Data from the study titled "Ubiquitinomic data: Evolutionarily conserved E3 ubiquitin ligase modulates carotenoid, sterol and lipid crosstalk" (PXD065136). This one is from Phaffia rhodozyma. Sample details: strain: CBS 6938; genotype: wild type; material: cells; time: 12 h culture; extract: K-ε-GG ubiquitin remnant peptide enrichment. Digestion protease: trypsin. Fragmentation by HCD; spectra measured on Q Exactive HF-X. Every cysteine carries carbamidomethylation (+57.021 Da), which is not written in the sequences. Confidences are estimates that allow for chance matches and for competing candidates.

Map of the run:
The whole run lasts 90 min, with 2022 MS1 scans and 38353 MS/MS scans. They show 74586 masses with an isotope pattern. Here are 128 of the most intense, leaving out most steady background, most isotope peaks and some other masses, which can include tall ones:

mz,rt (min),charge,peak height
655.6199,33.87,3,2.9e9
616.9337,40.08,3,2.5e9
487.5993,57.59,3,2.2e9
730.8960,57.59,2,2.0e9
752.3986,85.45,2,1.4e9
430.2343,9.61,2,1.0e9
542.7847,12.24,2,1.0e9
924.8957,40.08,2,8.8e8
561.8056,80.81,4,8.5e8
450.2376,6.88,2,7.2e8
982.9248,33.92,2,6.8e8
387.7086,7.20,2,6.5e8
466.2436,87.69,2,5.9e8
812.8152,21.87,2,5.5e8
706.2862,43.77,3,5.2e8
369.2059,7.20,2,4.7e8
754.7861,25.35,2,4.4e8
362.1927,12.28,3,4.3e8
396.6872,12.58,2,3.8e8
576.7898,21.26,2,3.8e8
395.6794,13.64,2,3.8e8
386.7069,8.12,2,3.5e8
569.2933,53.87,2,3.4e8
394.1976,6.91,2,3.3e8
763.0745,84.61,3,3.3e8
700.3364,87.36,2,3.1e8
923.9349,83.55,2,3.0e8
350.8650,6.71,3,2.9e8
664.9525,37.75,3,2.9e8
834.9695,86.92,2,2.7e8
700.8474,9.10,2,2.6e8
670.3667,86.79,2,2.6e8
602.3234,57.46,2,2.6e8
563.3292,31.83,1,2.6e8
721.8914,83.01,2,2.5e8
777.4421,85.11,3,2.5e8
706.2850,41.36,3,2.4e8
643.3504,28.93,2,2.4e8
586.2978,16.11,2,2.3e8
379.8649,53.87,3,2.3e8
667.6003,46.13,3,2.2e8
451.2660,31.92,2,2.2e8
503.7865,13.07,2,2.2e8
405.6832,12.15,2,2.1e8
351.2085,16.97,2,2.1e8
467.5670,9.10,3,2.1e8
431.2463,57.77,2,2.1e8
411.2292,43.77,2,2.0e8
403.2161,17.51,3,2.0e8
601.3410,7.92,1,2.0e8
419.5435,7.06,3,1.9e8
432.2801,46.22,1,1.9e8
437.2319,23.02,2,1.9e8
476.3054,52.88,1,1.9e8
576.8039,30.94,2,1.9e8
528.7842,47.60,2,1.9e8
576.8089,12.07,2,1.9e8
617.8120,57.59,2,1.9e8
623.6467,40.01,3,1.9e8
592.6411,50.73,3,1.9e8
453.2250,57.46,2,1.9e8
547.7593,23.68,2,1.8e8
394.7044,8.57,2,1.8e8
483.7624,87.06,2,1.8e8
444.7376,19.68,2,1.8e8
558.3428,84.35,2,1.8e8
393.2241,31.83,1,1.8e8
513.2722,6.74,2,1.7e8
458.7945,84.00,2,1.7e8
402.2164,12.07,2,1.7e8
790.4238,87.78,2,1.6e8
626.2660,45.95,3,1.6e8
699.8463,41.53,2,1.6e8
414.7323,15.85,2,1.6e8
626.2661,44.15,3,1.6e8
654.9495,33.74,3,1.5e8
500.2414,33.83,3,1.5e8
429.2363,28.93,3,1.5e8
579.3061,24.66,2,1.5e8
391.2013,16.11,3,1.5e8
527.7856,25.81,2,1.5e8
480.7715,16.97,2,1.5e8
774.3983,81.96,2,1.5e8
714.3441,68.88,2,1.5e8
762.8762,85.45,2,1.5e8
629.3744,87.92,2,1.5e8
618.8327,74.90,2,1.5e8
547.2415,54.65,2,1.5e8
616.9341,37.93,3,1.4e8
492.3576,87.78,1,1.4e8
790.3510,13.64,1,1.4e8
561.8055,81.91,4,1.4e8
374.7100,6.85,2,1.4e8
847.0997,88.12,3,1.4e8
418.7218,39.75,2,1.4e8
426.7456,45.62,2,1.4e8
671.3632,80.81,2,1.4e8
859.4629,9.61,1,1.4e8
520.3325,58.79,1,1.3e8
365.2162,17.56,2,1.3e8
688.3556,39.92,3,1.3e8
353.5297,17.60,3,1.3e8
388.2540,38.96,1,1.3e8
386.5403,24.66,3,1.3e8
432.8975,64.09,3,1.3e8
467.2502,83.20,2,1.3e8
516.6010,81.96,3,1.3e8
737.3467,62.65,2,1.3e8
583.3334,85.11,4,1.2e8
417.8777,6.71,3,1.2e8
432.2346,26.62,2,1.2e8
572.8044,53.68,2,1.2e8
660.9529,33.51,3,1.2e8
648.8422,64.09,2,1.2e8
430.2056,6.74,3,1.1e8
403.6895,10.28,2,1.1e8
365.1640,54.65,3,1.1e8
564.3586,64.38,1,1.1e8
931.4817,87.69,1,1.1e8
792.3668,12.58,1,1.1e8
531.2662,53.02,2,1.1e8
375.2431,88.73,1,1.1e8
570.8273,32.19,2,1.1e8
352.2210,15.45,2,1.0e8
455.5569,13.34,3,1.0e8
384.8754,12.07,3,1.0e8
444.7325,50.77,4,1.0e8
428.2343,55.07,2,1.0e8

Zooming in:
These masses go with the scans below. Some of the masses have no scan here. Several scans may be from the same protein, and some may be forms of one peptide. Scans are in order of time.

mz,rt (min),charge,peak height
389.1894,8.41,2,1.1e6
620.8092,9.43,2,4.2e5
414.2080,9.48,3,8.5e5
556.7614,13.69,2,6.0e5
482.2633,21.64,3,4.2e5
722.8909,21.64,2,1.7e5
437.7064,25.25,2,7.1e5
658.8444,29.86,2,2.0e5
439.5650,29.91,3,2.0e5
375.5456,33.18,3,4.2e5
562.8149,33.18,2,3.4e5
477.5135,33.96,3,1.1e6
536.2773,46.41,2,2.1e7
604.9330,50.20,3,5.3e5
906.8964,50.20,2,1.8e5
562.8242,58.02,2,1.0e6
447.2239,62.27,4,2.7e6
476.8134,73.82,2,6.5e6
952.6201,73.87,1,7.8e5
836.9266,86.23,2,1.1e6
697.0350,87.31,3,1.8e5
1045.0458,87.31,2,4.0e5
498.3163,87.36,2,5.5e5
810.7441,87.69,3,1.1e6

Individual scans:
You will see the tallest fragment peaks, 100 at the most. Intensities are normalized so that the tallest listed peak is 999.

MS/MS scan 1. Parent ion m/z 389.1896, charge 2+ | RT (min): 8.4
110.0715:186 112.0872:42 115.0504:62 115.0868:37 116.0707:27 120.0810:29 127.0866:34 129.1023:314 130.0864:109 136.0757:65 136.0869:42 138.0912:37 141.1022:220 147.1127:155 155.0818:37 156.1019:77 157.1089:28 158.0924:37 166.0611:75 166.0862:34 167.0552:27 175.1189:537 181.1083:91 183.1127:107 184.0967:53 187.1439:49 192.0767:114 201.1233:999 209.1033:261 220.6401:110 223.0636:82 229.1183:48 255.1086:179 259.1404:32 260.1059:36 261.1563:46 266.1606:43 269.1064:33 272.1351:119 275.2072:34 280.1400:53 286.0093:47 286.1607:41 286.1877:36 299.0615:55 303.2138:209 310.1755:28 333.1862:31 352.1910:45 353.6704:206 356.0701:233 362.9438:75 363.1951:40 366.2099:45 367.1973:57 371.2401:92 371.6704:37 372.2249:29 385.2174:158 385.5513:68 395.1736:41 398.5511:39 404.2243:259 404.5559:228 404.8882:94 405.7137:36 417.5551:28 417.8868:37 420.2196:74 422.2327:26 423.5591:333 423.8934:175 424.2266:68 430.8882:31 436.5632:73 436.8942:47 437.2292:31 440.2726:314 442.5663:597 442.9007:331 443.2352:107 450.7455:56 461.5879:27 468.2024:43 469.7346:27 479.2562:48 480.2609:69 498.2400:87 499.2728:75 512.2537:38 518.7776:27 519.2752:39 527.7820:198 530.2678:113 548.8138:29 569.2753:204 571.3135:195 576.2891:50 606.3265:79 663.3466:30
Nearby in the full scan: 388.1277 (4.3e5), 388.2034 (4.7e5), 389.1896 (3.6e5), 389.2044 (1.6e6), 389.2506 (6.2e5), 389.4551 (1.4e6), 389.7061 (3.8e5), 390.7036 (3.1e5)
Ion assignments: y1 = 147.1127, y2 = 310.1755, y3 = 367.1973, y4 = 498.2400, y5 = 569.2753, y6²⁺ = 353.6704, b2 = 209.1033, b3 = 280.1400, b5 = 468.2024, y1-H2O = 129.1023, y1-NH3 = 130.0864, a2 = 181.1083, imm(H) = 110.0715, imm(Y) = 136.0757
First choice: AHAMGYK
Reliability: 90%

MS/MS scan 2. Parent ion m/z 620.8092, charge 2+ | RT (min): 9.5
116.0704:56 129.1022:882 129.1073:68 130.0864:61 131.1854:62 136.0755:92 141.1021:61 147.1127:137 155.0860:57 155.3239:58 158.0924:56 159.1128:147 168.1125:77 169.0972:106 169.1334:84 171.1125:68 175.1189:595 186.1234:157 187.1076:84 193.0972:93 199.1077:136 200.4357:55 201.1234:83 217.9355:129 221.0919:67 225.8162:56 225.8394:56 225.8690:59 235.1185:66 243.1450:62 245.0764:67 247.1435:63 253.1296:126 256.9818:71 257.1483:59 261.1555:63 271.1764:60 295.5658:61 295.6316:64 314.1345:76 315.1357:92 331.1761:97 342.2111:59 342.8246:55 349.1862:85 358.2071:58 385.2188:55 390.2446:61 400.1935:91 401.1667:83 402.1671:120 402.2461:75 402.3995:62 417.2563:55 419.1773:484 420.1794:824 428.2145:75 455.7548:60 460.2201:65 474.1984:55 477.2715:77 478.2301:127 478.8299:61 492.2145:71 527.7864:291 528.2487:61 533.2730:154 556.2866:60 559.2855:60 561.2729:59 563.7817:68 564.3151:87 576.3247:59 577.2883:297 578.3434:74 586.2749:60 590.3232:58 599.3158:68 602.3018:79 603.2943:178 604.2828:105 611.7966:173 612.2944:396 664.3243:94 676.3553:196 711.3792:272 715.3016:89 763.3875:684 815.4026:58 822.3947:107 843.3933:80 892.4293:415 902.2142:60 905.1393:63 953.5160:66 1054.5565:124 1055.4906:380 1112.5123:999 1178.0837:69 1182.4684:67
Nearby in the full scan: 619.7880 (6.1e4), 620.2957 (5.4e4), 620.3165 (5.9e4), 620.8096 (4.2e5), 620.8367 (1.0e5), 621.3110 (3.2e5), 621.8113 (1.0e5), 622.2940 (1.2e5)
Ion assignments: y1 = 175.1189, y2 = 417.2563, y3 = 577.2883, y4 = 676.3553, y5 = 763.3875, y6 = 892.4293, y7 = 1055.4906, y7²⁺ = 528.2487, y8 = 1112.5123, b2 = 186.1234, b3 = 349.1862, b4 = 478.2301, b6 = 664.3243, y1-NH3 = 158.0924, b2-H2O = 168.1125, b2-NH3 = 169.0972, b3-H2O = 331.1761, b4-H2O = 460.2201, p-H2O²⁺ = 611.7966, p-NH3²⁺ = 612.2944, imm(Y) = 136.0755
First choice: KGYESVCK[GG]R
Reliability: 99%

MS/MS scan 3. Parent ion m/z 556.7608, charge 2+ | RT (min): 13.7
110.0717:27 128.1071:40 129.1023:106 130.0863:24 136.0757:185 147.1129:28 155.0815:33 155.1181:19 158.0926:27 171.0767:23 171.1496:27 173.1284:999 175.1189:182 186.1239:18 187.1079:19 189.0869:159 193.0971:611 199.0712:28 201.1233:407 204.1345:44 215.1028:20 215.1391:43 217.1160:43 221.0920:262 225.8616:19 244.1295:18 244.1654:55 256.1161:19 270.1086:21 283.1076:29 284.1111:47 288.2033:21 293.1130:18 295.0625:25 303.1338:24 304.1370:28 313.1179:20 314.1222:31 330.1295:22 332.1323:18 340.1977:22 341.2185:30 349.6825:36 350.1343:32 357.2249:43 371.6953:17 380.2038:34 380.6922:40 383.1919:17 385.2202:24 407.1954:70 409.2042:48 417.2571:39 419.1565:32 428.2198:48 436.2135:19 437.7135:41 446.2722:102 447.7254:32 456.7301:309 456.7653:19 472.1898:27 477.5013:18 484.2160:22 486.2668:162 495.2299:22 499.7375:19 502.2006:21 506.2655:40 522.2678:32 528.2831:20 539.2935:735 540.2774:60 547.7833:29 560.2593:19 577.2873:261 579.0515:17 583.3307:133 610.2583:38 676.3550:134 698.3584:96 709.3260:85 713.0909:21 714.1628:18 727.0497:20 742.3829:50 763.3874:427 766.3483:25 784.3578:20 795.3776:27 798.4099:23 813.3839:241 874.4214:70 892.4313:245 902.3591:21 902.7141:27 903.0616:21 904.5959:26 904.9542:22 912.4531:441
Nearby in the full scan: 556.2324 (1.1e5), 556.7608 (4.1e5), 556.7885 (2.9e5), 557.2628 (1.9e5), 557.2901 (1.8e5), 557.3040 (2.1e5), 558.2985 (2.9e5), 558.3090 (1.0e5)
Against scan 2, this peptide measures about 128.10 Da lighter. Recurring here: scan 2's y1, y2, y3, y4, y5 and y6. Shifted by that mass: scan 2's b3 to 221.0920 (b2 here), b4 to 350.1343 (b3 here).
Ion assignments: y1 = 175.1189, y2 = 417.2571, y3 = 577.2873, y4 = 676.3550, y5 = 763.3874, y6 = 892.4313, b2 = 221.0920, b3 = 350.1343, y1-NH3 = 158.0926, y3-NH3 = 560.2593, y6-H2O = 874.4214, y6-H2O²⁺ = 437.7135, b4-H2O = 419.1565, a2 = 193.0971, imm(Y) = 136.0757
First choice: GYESVCK[GG]R
Reliability: 99%

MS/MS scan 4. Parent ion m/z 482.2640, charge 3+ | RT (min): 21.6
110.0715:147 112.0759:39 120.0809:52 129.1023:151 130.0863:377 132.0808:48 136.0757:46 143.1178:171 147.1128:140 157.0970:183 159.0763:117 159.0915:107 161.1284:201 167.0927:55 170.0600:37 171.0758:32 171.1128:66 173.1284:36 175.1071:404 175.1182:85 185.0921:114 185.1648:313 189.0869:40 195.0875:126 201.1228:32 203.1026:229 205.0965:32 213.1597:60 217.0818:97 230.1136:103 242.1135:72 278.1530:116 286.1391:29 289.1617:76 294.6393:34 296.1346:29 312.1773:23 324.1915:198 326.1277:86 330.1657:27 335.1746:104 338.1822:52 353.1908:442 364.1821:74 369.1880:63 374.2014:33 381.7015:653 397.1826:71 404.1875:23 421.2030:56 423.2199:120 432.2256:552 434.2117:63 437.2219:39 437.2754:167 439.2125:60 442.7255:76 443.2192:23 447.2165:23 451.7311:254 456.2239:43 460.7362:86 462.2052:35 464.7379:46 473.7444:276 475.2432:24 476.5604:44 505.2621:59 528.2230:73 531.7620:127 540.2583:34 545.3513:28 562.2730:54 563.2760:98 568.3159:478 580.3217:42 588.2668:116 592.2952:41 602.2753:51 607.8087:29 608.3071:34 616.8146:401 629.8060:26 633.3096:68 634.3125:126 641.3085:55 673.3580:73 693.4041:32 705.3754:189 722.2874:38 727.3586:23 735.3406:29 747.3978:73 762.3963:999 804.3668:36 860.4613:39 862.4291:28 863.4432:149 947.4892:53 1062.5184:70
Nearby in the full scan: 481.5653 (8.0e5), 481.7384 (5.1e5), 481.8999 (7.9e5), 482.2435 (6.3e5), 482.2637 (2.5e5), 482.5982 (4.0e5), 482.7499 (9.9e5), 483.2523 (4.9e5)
Ion assignments: y1 = 147.1128, y3 = 545.3513, y6 = 860.4613, y7 = 947.4892, y8 = 1062.5184, y8²⁺ = 531.7620, y10²⁺ = 616.8146, y11²⁺ = 673.3580, b2 = 213.1597, y1-H2O = 129.1023, y1-NH3 = 130.0863, y10-H2O²⁺ = 607.8087, y10-NH3²⁺ = 608.3071, b10-NH3²⁺ = 563.2760, a2 = 185.1648
First choice: VIGIDSGEEK[GG]RK
Reliability: 85%
Not ruled out: something unlisted (15%)
Likely interfering peptide: TDLASYHR, charge 2, m/z 481.74; its peaks: y1 = 175.1182, b2 = 217.0818, y2 = 312.1773, b3 = 330.1657, y3 = 475.2432, y4 = 562.2730, y5 = 633.3096

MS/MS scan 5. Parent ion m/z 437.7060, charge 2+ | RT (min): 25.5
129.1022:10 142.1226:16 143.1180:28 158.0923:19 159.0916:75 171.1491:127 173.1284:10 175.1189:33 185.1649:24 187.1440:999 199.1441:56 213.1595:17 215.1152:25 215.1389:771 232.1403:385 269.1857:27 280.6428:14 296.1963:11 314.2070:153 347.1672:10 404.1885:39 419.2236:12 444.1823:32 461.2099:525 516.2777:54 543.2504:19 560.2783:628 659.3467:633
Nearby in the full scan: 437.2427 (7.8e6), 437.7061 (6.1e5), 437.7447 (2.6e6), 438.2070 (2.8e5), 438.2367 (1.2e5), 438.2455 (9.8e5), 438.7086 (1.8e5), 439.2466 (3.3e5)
Ion assignments: y4 = 419.2236, y5 = 516.2777, y1-H2O = 129.1022, imm(W) = 159.0916
First choice: GDWPSANK
Reliability: 90%

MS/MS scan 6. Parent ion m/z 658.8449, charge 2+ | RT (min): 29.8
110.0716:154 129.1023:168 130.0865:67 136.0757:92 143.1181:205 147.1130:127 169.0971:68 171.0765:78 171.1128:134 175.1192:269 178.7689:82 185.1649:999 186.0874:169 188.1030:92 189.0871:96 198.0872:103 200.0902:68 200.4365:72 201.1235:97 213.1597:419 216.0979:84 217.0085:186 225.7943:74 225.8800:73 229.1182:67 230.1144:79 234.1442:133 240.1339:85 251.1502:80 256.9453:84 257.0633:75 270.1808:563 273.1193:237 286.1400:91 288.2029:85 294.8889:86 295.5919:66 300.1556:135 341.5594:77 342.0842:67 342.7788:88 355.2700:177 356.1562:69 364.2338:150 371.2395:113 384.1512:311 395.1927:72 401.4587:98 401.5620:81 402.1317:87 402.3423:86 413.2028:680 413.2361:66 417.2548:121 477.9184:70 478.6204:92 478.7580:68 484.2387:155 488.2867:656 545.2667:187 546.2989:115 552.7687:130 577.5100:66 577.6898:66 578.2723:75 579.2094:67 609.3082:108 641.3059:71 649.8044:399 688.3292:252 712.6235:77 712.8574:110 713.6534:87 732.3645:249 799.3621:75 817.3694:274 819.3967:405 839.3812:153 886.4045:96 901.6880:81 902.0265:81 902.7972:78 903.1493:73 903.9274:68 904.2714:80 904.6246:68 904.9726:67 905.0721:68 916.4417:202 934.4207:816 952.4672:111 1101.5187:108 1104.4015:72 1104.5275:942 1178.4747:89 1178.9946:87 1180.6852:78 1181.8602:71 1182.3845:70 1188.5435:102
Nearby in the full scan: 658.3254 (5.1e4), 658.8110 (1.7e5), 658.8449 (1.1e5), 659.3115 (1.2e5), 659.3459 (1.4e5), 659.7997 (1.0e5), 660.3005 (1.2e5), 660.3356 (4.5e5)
Compared with scan 4, the neutral mass is about 128.09 Da lighter. Recurring here: scan 4's b2. Moved by the same mass, divided by the ion's charge: scan 4's y3 to 417.2548 (y2 here), y6 to 732.3645 (y5 here), y7 to 819.3967 (y6 here), y8 to 934.4207 (y7 here), y10²⁺ to 552.7687 (y9²⁺ here).
Ion assignments: y1 = 175.1192, y2 = 417.2548, y3 = 546.2989, y5 = 732.3645, y6 = 819.3967, y7 = 934.4207, y9 = 1104.5275, y9²⁺ = 552.7687, y10²⁺ = 609.3082, b2 = 213.1597, b3 = 270.1808, a2 = 185.1649, int(GID) = 286.1400
First choice: VIGIDSGEEK[GG]R
Reliability: 99%

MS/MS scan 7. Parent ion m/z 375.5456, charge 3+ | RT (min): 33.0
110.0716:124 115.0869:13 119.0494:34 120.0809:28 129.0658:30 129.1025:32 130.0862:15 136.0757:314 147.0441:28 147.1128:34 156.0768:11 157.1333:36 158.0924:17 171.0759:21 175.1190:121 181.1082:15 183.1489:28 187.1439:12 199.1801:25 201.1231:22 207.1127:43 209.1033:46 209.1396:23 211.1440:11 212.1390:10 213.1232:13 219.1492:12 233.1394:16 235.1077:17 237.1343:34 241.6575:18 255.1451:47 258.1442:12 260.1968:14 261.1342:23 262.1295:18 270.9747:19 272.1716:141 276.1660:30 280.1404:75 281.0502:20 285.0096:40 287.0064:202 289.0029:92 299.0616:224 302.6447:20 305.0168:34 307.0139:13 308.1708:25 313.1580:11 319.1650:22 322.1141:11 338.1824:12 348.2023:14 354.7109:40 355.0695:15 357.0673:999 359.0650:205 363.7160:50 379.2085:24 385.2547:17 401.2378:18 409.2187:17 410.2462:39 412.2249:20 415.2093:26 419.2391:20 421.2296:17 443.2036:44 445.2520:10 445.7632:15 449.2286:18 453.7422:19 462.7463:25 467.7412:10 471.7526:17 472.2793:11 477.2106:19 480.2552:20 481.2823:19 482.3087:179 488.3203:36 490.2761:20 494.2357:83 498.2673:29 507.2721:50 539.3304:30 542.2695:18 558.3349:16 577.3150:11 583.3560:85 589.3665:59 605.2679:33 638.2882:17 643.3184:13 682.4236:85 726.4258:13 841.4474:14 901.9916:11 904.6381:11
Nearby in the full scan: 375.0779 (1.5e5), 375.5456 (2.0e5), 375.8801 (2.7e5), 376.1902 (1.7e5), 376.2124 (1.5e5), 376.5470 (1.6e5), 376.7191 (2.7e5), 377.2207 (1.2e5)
Ion assignments: y1 = 175.1190, y2 = 272.1716, y3 = 385.2547, y4 = 482.3087, y4²⁺ = 241.6575, y5 = 583.3560, y6 = 682.4236, y7²⁺ = 410.2462, y8²⁺ = 445.7632, y9²⁺ = 481.2823, b2 = 235.1077, b4 = 443.2036, b5 = 542.2695, b6 = 643.3184, y1-NH3 = 158.0924, y2-NH3 = 255.1451, y7-H2O²⁺ = 401.2378, y9-H2O²⁺ = 472.2793, b6-H2O²⁺ = 313.1580, a2 = 207.1127, a4 = 415.2093, int(AAH) = 280.1404, int(AHV) = 308.1708, int(HVT) = 338.1824, int(AAHV) = 379.2085, int(AHVT) = 409.2187, imm(H) = 110.0716, imm(Y) = 136.0757
First choice: YAAHVTPIPR
Reliability: 99%

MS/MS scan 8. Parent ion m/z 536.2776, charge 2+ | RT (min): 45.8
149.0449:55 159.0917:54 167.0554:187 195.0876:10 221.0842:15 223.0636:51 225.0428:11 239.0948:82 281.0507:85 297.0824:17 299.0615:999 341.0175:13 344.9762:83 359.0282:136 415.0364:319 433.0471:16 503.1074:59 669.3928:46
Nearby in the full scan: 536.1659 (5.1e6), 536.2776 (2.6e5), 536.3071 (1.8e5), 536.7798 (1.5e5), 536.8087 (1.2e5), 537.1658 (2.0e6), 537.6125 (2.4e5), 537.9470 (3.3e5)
Ion assignments: y6 = 669.3928, imm(W) = 159.0917
First choice: TDWPVTQPK
Reliability: 60%
Not ruled out: something unlisted (40%)

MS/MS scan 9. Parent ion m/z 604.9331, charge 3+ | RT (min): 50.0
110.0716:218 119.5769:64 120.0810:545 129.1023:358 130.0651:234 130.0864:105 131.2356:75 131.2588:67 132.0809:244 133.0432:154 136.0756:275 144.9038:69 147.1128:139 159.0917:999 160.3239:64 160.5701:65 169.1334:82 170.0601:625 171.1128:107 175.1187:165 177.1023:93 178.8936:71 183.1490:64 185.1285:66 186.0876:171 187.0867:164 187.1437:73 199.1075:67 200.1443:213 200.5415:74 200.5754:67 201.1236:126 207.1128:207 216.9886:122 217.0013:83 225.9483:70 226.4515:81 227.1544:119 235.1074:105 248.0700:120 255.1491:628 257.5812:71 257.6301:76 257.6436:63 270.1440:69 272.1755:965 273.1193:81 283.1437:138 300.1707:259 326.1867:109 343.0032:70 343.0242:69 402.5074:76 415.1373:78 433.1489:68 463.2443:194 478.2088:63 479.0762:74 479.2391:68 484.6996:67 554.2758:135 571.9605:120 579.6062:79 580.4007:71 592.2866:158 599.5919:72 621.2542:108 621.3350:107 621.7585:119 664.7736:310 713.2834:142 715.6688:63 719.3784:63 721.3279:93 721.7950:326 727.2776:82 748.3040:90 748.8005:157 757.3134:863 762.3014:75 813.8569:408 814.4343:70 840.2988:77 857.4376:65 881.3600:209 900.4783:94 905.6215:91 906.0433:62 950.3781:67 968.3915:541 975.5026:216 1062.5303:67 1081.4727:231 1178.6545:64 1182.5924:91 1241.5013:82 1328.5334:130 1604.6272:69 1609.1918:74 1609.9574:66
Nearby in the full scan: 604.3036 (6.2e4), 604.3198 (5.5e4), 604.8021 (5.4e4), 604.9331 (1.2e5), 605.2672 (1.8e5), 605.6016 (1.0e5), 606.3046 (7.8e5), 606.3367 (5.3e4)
Ion assignments: y1 = 147.1128, y3 = 463.2443, y4 = 592.2866, y5 = 721.3279, y6 = 881.3600, y7 = 968.3915, y7²⁺ = 484.6996, y8 = 1081.4727, y9 = 1241.5013, y9²⁺ = 621.2542, y10 = 1328.5334, y10²⁺ = 664.7736, y11²⁺ = 721.7950, y12²⁺ = 757.3134, y13²⁺ = 813.8569, b2 = 300.1707, y1-H2O = 129.1023, y1-NH3 = 130.0864, y7-H2O = 950.3781, y11-NH3²⁺ = 713.2834, y12-H2O²⁺ = 748.3040, y12-NH3²⁺ = 748.8005, b5-H2O = 554.2758, a2 = 272.1755, int(LA) = 185.1285, int(AN) = 186.0876, int(LS) = 201.1236, int(SC) = 248.0700, int(ANS) = 273.1193, int(ANSC) = 433.1489, imm(C(cam)) = 133.0432, imm(W) = 159.0917, y9²⁺ M+1 = 621.7585
First choice: WLANSCLSCEECRK
Reliability: 99%

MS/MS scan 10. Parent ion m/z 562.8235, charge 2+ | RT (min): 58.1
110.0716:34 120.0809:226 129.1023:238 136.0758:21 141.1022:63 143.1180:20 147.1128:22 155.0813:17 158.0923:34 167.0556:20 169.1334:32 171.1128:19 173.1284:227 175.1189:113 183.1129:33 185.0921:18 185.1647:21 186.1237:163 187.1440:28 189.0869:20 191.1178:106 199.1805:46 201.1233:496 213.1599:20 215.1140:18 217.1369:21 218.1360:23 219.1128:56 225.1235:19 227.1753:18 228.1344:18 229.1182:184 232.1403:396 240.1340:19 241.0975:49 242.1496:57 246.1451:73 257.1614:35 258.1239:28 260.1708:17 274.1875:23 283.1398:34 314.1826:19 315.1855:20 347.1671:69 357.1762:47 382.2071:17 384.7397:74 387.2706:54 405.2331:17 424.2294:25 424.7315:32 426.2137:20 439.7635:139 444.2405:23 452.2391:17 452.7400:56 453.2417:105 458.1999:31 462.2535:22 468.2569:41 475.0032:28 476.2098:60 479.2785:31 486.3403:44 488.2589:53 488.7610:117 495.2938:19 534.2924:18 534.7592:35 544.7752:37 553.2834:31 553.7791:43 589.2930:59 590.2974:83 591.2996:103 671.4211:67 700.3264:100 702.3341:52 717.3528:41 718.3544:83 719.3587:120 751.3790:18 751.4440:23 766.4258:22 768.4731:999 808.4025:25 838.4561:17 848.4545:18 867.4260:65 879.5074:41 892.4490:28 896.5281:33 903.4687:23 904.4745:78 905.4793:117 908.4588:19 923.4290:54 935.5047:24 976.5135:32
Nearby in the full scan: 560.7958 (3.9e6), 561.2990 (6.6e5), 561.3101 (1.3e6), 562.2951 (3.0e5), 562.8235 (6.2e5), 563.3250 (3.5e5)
Ion assignments: y1 = 175.1189, y2 = 274.1875, y3 = 387.2706, y4 = 486.3403, y6 = 671.4211, y7 = 768.4731, y7²⁺ = 384.7397, y8 = 896.5281, b2 = 229.1182, b3 = 357.1762, y1-NH3 = 158.0923, y2-NH3 = 257.1614, y7-NH3 = 751.4440, y8-NH3 = 879.5074, a2 = 201.1233, int(QPG) = 283.1398, int(PGQV) = 382.2071, int(PGQVL) = 495.2938
First choice: DLQPGQVLVR
Reliability: 99%

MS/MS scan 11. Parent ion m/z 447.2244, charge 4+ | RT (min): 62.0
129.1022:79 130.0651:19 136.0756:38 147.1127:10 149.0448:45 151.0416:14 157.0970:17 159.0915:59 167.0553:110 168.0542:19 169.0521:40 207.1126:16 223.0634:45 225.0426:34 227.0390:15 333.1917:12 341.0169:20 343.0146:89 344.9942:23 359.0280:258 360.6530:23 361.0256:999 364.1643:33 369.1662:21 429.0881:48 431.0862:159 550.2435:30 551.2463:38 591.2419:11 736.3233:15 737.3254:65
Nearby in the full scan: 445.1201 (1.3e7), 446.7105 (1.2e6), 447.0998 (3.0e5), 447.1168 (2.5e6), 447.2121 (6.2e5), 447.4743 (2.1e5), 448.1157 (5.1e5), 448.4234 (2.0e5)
Ion assignments: y1 = 147.1127, y2 = 333.1917, y1-H2O = 129.1022, imm(Y) = 136.0756, imm(W) = 159.0915
First choice: IAYSGVCHTDLHVWK
Reliability: 60%
Not ruled out: something unlisted (40%)

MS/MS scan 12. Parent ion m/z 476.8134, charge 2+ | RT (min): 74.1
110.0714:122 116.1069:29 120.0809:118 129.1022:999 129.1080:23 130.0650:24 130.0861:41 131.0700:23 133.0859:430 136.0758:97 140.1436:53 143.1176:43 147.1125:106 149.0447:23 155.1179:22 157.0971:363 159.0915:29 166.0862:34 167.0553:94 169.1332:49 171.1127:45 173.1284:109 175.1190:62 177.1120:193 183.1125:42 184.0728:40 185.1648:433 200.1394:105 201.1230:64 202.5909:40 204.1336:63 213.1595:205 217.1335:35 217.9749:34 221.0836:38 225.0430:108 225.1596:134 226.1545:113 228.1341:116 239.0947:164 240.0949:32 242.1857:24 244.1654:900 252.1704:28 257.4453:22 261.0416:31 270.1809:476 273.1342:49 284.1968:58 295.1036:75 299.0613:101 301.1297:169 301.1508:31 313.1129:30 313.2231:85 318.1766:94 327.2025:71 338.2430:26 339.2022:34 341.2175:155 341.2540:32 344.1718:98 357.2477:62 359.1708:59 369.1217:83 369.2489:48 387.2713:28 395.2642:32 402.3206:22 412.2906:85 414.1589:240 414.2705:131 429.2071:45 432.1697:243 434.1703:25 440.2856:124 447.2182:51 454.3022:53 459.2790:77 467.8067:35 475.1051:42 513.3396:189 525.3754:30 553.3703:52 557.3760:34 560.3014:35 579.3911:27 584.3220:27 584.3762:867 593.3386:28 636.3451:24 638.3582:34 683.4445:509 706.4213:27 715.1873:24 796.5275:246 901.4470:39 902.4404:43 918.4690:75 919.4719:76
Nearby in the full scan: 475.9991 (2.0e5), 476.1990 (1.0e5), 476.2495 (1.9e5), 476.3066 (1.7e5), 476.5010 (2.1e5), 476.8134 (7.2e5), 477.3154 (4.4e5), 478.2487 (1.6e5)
Ion assignments: y1 = 147.1125, y2 = 244.1654, y3 = 357.2477, y4 = 414.2705, y5 = 513.3396, y6 = 584.3762, y7 = 683.4445, y8 = 796.5275, b2 = 157.0971, b3 = 270.1809, b4 = 369.2489, b5 = 440.2856, y1-NH3 = 130.0861, y2-H2O = 226.1545, b3-H2O = 252.1704, a2 = 129.1022, a3 = 242.1857, a4 = 341.2540, a5 = 412.2906, p-H2O²⁺ = 467.8067, int(VA-CO) = 143.1176, int(VA) = 171.1127, int(VL-CO) = 185.1648, int(VL) = 213.1595, int(AVG) = 228.1341, int(LVA) = 284.1968, int(VAVG) = 327.2025, int(AVGL) = 341.2175
First choice: GVLVAVGLPK
Reliability: 99%

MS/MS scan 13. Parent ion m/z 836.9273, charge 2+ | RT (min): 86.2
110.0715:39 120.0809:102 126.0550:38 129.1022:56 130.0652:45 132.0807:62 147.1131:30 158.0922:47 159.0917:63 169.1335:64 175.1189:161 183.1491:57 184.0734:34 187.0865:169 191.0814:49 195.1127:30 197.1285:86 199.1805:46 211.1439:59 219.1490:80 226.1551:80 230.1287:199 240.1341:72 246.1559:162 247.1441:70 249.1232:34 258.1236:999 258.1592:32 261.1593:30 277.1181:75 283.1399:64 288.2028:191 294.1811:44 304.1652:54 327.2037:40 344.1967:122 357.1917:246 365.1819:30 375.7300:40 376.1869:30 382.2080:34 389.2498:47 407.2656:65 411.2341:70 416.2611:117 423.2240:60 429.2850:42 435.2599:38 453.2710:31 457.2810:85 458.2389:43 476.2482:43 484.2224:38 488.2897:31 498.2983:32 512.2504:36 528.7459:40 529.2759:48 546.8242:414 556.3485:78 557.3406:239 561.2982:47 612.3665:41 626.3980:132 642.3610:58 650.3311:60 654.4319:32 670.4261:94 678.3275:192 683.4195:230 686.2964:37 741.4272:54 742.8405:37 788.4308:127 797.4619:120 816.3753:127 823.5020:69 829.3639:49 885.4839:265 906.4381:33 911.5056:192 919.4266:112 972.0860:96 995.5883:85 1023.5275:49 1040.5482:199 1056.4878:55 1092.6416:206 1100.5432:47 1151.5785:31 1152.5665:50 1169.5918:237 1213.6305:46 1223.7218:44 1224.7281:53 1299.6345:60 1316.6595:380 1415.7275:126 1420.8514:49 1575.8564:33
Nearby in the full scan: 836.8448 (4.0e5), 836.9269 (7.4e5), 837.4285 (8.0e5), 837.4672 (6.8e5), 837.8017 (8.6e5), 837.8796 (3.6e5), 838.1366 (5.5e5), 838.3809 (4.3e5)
Ion assignments: y1 = 175.1189, y2 = 288.2028, y3 = 416.2611, y5 = 626.3980, y6 = 683.4195, y7 = 797.4619, y8 = 911.5056, y9 = 1040.5482, y10 = 1169.5918, y11 = 1316.6595, y12 = 1415.7275, b2 = 258.1236, b3 = 357.1917, y1-NH3 = 158.0922, y9-NH3 = 1023.5275, y10-H2O = 1151.5785, y10-NH3 = 1152.5665, y11-NH3 = 1299.6345, a2 = 230.1287, int(PL-CO) = 183.1491, int(PL) = 211.1439, int(VF-CO) = 219.1490, int(VF) = 247.1441, int(FE-CO) = 249.1232, int(FE) = 277.1181, int(VFE) = 376.1869, int(NGPL) = 382.2080, imm(F) = 120.0809, imm(W) = 159.0917
First choice: AWVFEENNGPLQLR
Reliability: 99%

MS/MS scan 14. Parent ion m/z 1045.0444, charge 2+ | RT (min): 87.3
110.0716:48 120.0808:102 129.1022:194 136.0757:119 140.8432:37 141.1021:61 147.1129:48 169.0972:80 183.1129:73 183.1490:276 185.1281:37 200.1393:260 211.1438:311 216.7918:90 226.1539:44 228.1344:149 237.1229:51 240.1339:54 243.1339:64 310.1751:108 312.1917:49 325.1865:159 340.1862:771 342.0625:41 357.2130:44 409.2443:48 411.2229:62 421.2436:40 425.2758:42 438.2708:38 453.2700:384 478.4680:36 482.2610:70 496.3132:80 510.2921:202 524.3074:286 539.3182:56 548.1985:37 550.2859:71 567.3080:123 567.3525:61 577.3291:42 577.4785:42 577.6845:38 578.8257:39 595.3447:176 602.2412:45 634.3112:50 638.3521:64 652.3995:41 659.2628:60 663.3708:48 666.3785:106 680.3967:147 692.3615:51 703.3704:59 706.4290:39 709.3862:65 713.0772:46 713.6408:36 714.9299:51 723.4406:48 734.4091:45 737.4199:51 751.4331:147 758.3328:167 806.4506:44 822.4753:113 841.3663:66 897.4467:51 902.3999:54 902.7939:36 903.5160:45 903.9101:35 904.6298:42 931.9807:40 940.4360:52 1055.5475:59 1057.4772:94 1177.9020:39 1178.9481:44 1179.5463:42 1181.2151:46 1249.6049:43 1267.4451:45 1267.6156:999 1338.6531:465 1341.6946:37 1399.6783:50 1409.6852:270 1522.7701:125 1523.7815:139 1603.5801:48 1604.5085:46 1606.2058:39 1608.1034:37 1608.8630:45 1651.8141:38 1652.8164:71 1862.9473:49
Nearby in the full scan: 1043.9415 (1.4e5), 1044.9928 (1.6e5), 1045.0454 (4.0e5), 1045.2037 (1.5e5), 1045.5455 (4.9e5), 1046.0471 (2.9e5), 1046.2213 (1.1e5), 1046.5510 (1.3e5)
Ion assignments: y1 = 147.1129, y2 = 310.1751, y3 = 409.2443, y4 = 510.2921, y6 = 666.3785, y7 = 737.4199, y8 = 897.4467, y9 = 1057.4772, y11 = 1267.6156, y11²⁺ = 634.3112, y12 = 1338.6531, y13 = 1409.6852, y14 = 1522.7701, y15 = 1651.8141, b2 = 228.1344, b3 = 325.1865, b4 = 438.2708, b5 = 567.3080, b6 = 680.3967, b7 = 751.4331, b8 = 822.4753, y1-H2O = 129.1022, y11-H2O = 1249.6049, b4-NH3 = 421.2436, b5-NH3 = 550.2859, b6-NH3 = 663.3708, b7-NH3 = 734.4091, a2 = 200.1393, a5 = 539.3182, a6 = 652.3995, a7 = 723.4406, int(AP-CO) = 141.1021, int(AP) = 169.0972, int(LP-CO) = 183.1490, int(LA) = 185.1281, int(LP) = 211.1438, int(AAP) = 240.1339, int(LE) = 243.1339, int(PLE) = 340.1862, int(GVTV) = 357.2130, int(LPLE) = 453.2700, int(PLELA) = 524.3074, int(PLELAA) = 595.3447, int(PICCA) = 602.2412, int(PICCAG) = 659.2628, imm(Y) = 136.0757, y14 M+1 = 1523.7815, y15 M+1 = 1652.8164
First choice: NLPLELAAPICCAGVTVYK
Reliability: 99%

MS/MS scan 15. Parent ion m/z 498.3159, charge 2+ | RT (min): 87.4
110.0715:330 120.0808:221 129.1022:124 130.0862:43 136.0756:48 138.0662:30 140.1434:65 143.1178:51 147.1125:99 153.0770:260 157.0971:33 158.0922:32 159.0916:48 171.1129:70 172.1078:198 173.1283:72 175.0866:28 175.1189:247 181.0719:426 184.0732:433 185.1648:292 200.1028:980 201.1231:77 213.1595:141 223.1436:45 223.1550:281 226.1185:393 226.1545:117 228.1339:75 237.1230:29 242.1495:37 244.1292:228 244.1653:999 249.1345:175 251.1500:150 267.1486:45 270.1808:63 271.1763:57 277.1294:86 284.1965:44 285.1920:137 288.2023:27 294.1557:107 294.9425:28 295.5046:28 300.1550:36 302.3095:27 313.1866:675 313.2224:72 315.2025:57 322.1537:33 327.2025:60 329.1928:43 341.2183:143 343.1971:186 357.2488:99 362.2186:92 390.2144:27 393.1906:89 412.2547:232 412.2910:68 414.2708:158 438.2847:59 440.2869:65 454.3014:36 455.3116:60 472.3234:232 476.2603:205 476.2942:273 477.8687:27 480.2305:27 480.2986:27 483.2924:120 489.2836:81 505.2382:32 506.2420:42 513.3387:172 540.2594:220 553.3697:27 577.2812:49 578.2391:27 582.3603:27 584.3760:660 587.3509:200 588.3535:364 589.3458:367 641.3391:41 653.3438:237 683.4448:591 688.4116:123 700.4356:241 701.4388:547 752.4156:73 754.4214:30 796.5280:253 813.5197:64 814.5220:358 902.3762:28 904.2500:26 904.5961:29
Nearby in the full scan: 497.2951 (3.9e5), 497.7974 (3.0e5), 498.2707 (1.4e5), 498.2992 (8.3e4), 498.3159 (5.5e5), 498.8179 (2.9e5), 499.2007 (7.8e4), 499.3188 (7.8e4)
Against scan 12, this peptide measures about 43.00 Da heavier. The peaks in common include that scan's y1, y2, y3, y4, y5, y6, y7 and y8. Moved by the same mass: that scan's b2 to 200.1028, b3 to 313.1866, b4 to 412.2547, b5 to 483.2924.
Ion assignments: y1 = 147.1125, y2 = 244.1653, y3 = 357.2488, y4 = 414.2708, y5 = 513.3387, y6 = 584.3760, y7 = 683.4448, y8 = 796.5280, b2 = 200.1028, b3 = 313.1866, b4 = 412.2547, b5 = 483.2924, b6 = 582.3603, y1-H2O = 129.1022, y1-NH3 = 130.0862, y2-H2O = 226.1545, a2 = 172.1078, a3 = 285.1920, int(AVG) = 228.1339, int(VAV) = 270.1808, int(LVA) = 284.1965, int(VAVG) = 327.2025, int(AVGL) = 341.2183
First choice: [Carbamyl]-GVLVAVGLPK
Reliability: 85%
Not ruled out: something unlisted (15%)

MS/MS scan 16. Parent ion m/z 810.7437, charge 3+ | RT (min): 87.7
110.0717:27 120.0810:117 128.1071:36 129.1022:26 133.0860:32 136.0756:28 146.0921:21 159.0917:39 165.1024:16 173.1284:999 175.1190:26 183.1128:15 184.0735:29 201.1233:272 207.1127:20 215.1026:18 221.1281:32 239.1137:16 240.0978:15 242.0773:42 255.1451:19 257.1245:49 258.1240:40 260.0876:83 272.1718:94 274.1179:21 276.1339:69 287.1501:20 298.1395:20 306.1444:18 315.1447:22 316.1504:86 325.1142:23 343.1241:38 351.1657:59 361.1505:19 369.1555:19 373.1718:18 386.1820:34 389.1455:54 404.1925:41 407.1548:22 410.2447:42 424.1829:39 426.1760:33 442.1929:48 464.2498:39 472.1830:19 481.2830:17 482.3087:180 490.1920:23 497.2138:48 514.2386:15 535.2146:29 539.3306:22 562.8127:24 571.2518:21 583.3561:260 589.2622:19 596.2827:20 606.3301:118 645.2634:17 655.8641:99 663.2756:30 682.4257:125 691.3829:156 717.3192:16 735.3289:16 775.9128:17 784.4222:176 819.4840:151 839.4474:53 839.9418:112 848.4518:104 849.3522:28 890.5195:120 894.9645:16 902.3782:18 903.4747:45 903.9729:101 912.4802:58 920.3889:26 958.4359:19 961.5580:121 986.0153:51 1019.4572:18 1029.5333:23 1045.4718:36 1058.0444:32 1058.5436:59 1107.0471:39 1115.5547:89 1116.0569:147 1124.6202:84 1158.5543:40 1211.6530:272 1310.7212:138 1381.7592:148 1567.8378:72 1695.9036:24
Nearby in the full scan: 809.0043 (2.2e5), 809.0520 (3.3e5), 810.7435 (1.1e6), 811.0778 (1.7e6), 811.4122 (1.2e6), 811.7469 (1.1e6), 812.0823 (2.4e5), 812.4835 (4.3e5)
Against scan 7, this peptide measures about 1305.59 Da heavier. Shared peaks include that scan's y1, y2, y4, y5, y6, y7²⁺ and y9²⁺.
Ion assignments: y1 = 175.1190, y2 = 272.1718, y4 = 482.3087, y5 = 583.3561, y6 = 682.4257, y7 = 819.4840, y7²⁺ = 410.2447, y8 = 890.5195, y9 = 961.5580, y9²⁺ = 481.2830, y10 = 1124.6202, y10²⁺ = 562.8127, y11 = 1211.6530, y11²⁺ = 606.3301, y12 = 1310.7212, y12²⁺ = 655.8641, y13 = 1381.7592, y13²⁺ = 691.3829, y14 = 1567.8378, y14²⁺ = 784.4222, y15 = 1695.9036, y15²⁺ = 848.4518, y16²⁺ = 912.4802, y17²⁺ = 986.0153, y18²⁺ = 1029.5333, y19²⁺ = 1058.0444, y20²⁺ = 1115.5547, b2 = 201.1233, b3 = 316.1504, b4 = 373.1718, b7 = 735.3289, y2-NH3 = 255.1451, y14-NH3²⁺ = 775.9128, y15-H2O²⁺ = 839.4474, y15-NH3²⁺ = 839.9418, y16-H2O²⁺ = 903.4747, y16-NH3²⁺ = 903.9729, y20-NH3²⁺ = 1107.0471, b2-H2O = 183.1128, b3-H2O = 298.1395, b5-H2O = 442.1929, b6-H2O = 589.2622, b7-H2O = 717.3192, a2 = 173.1284, int(VD) = 215.1026, int(DGS-H2O) = 242.0773, int(QQ) = 257.1245, int(WA) = 258.1240, int(DGS) = 260.0876, int(FQ) = 276.1339, int(QW-CO) = 287.1501, int(YAA) = 306.1444, int(QW) = 315.1447, int(QWA) = 386.1820, int(FQQ) = 404.1925, int(DGSF) = 407.1548, int(QQWA) = 514.2386, imm(H) = 110.0717, imm(F) = 120.0810, imm(Y) = 136.0756, imm(W) = 159.0917, y19²⁺ M+1 = 1058.5436, y20²⁺ M+1 = 1116.0569
First choice: TVDGSFQQWAVSYAAHVTPIPR
Reliability: 99%

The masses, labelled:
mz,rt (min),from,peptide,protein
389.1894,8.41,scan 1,AHAMGYK,ADH
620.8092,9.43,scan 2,KGYESVCK[GG]R,ADH
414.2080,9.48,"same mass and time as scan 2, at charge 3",KGYESVCK[GG]R,ADH
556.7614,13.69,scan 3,GYESVCK[GG]R,ADH
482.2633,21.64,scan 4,VIGIDSGEEK[GG]RK,ADH
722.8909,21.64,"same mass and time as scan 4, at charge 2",VIGIDSGEEK[GG]RK,ADH
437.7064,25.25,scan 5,GDWPSANK,ADH
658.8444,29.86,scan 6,VIGIDSGEEK[GG]R,ADH
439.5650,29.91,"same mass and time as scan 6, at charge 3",VIGIDSGEEK[GG]R,ADH
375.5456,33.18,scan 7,YAAHVTPIPR,ADH
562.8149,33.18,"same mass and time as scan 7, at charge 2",YAAHVTPIPR,ADH
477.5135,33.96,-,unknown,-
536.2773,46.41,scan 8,TDWPVTQPK (uncertain),"ADH, if the peptide is right"
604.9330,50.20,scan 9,WLANSCLSCEECRK,ADH
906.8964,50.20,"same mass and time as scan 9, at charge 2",WLANSCLSCEECRK,ADH
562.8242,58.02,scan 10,DLQPGQVLVR,ADH
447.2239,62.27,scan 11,IAYSGVCHTDLHVWK (uncertain),"ADH, if the peptide is right"
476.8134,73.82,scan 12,GVLVAVGLPK,ADH
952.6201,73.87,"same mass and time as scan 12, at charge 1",GVLVAVGLPK,ADH
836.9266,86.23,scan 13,AWVFEENNGPLQLR,ADH
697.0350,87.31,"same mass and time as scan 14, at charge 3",NLPLELAAPICCAGVTVYK,ADH
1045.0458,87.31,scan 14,NLPLELAAPICCAGVTVYK,ADH
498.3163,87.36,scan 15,[Carbamyl]-GVLVAVGLPK,ADH
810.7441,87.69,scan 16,TVDGSFQQWAVSYAAHVTPIPR,ADH

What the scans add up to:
- Scans 1, 2, 3, 4, 5, 6, 7, 9, 10, 12, 13, 14, 15 and 16: 13 peptides of alcohol dehydrogenase (ADH, A0A1C9UKX6, Phaffia rhodozyma). These scans cover residues 73-86, 96-105, 121-128, 162-183, 190-230, 260-278 and 332-341 of its 415 residues. Scans 8 and 11 may belong here too.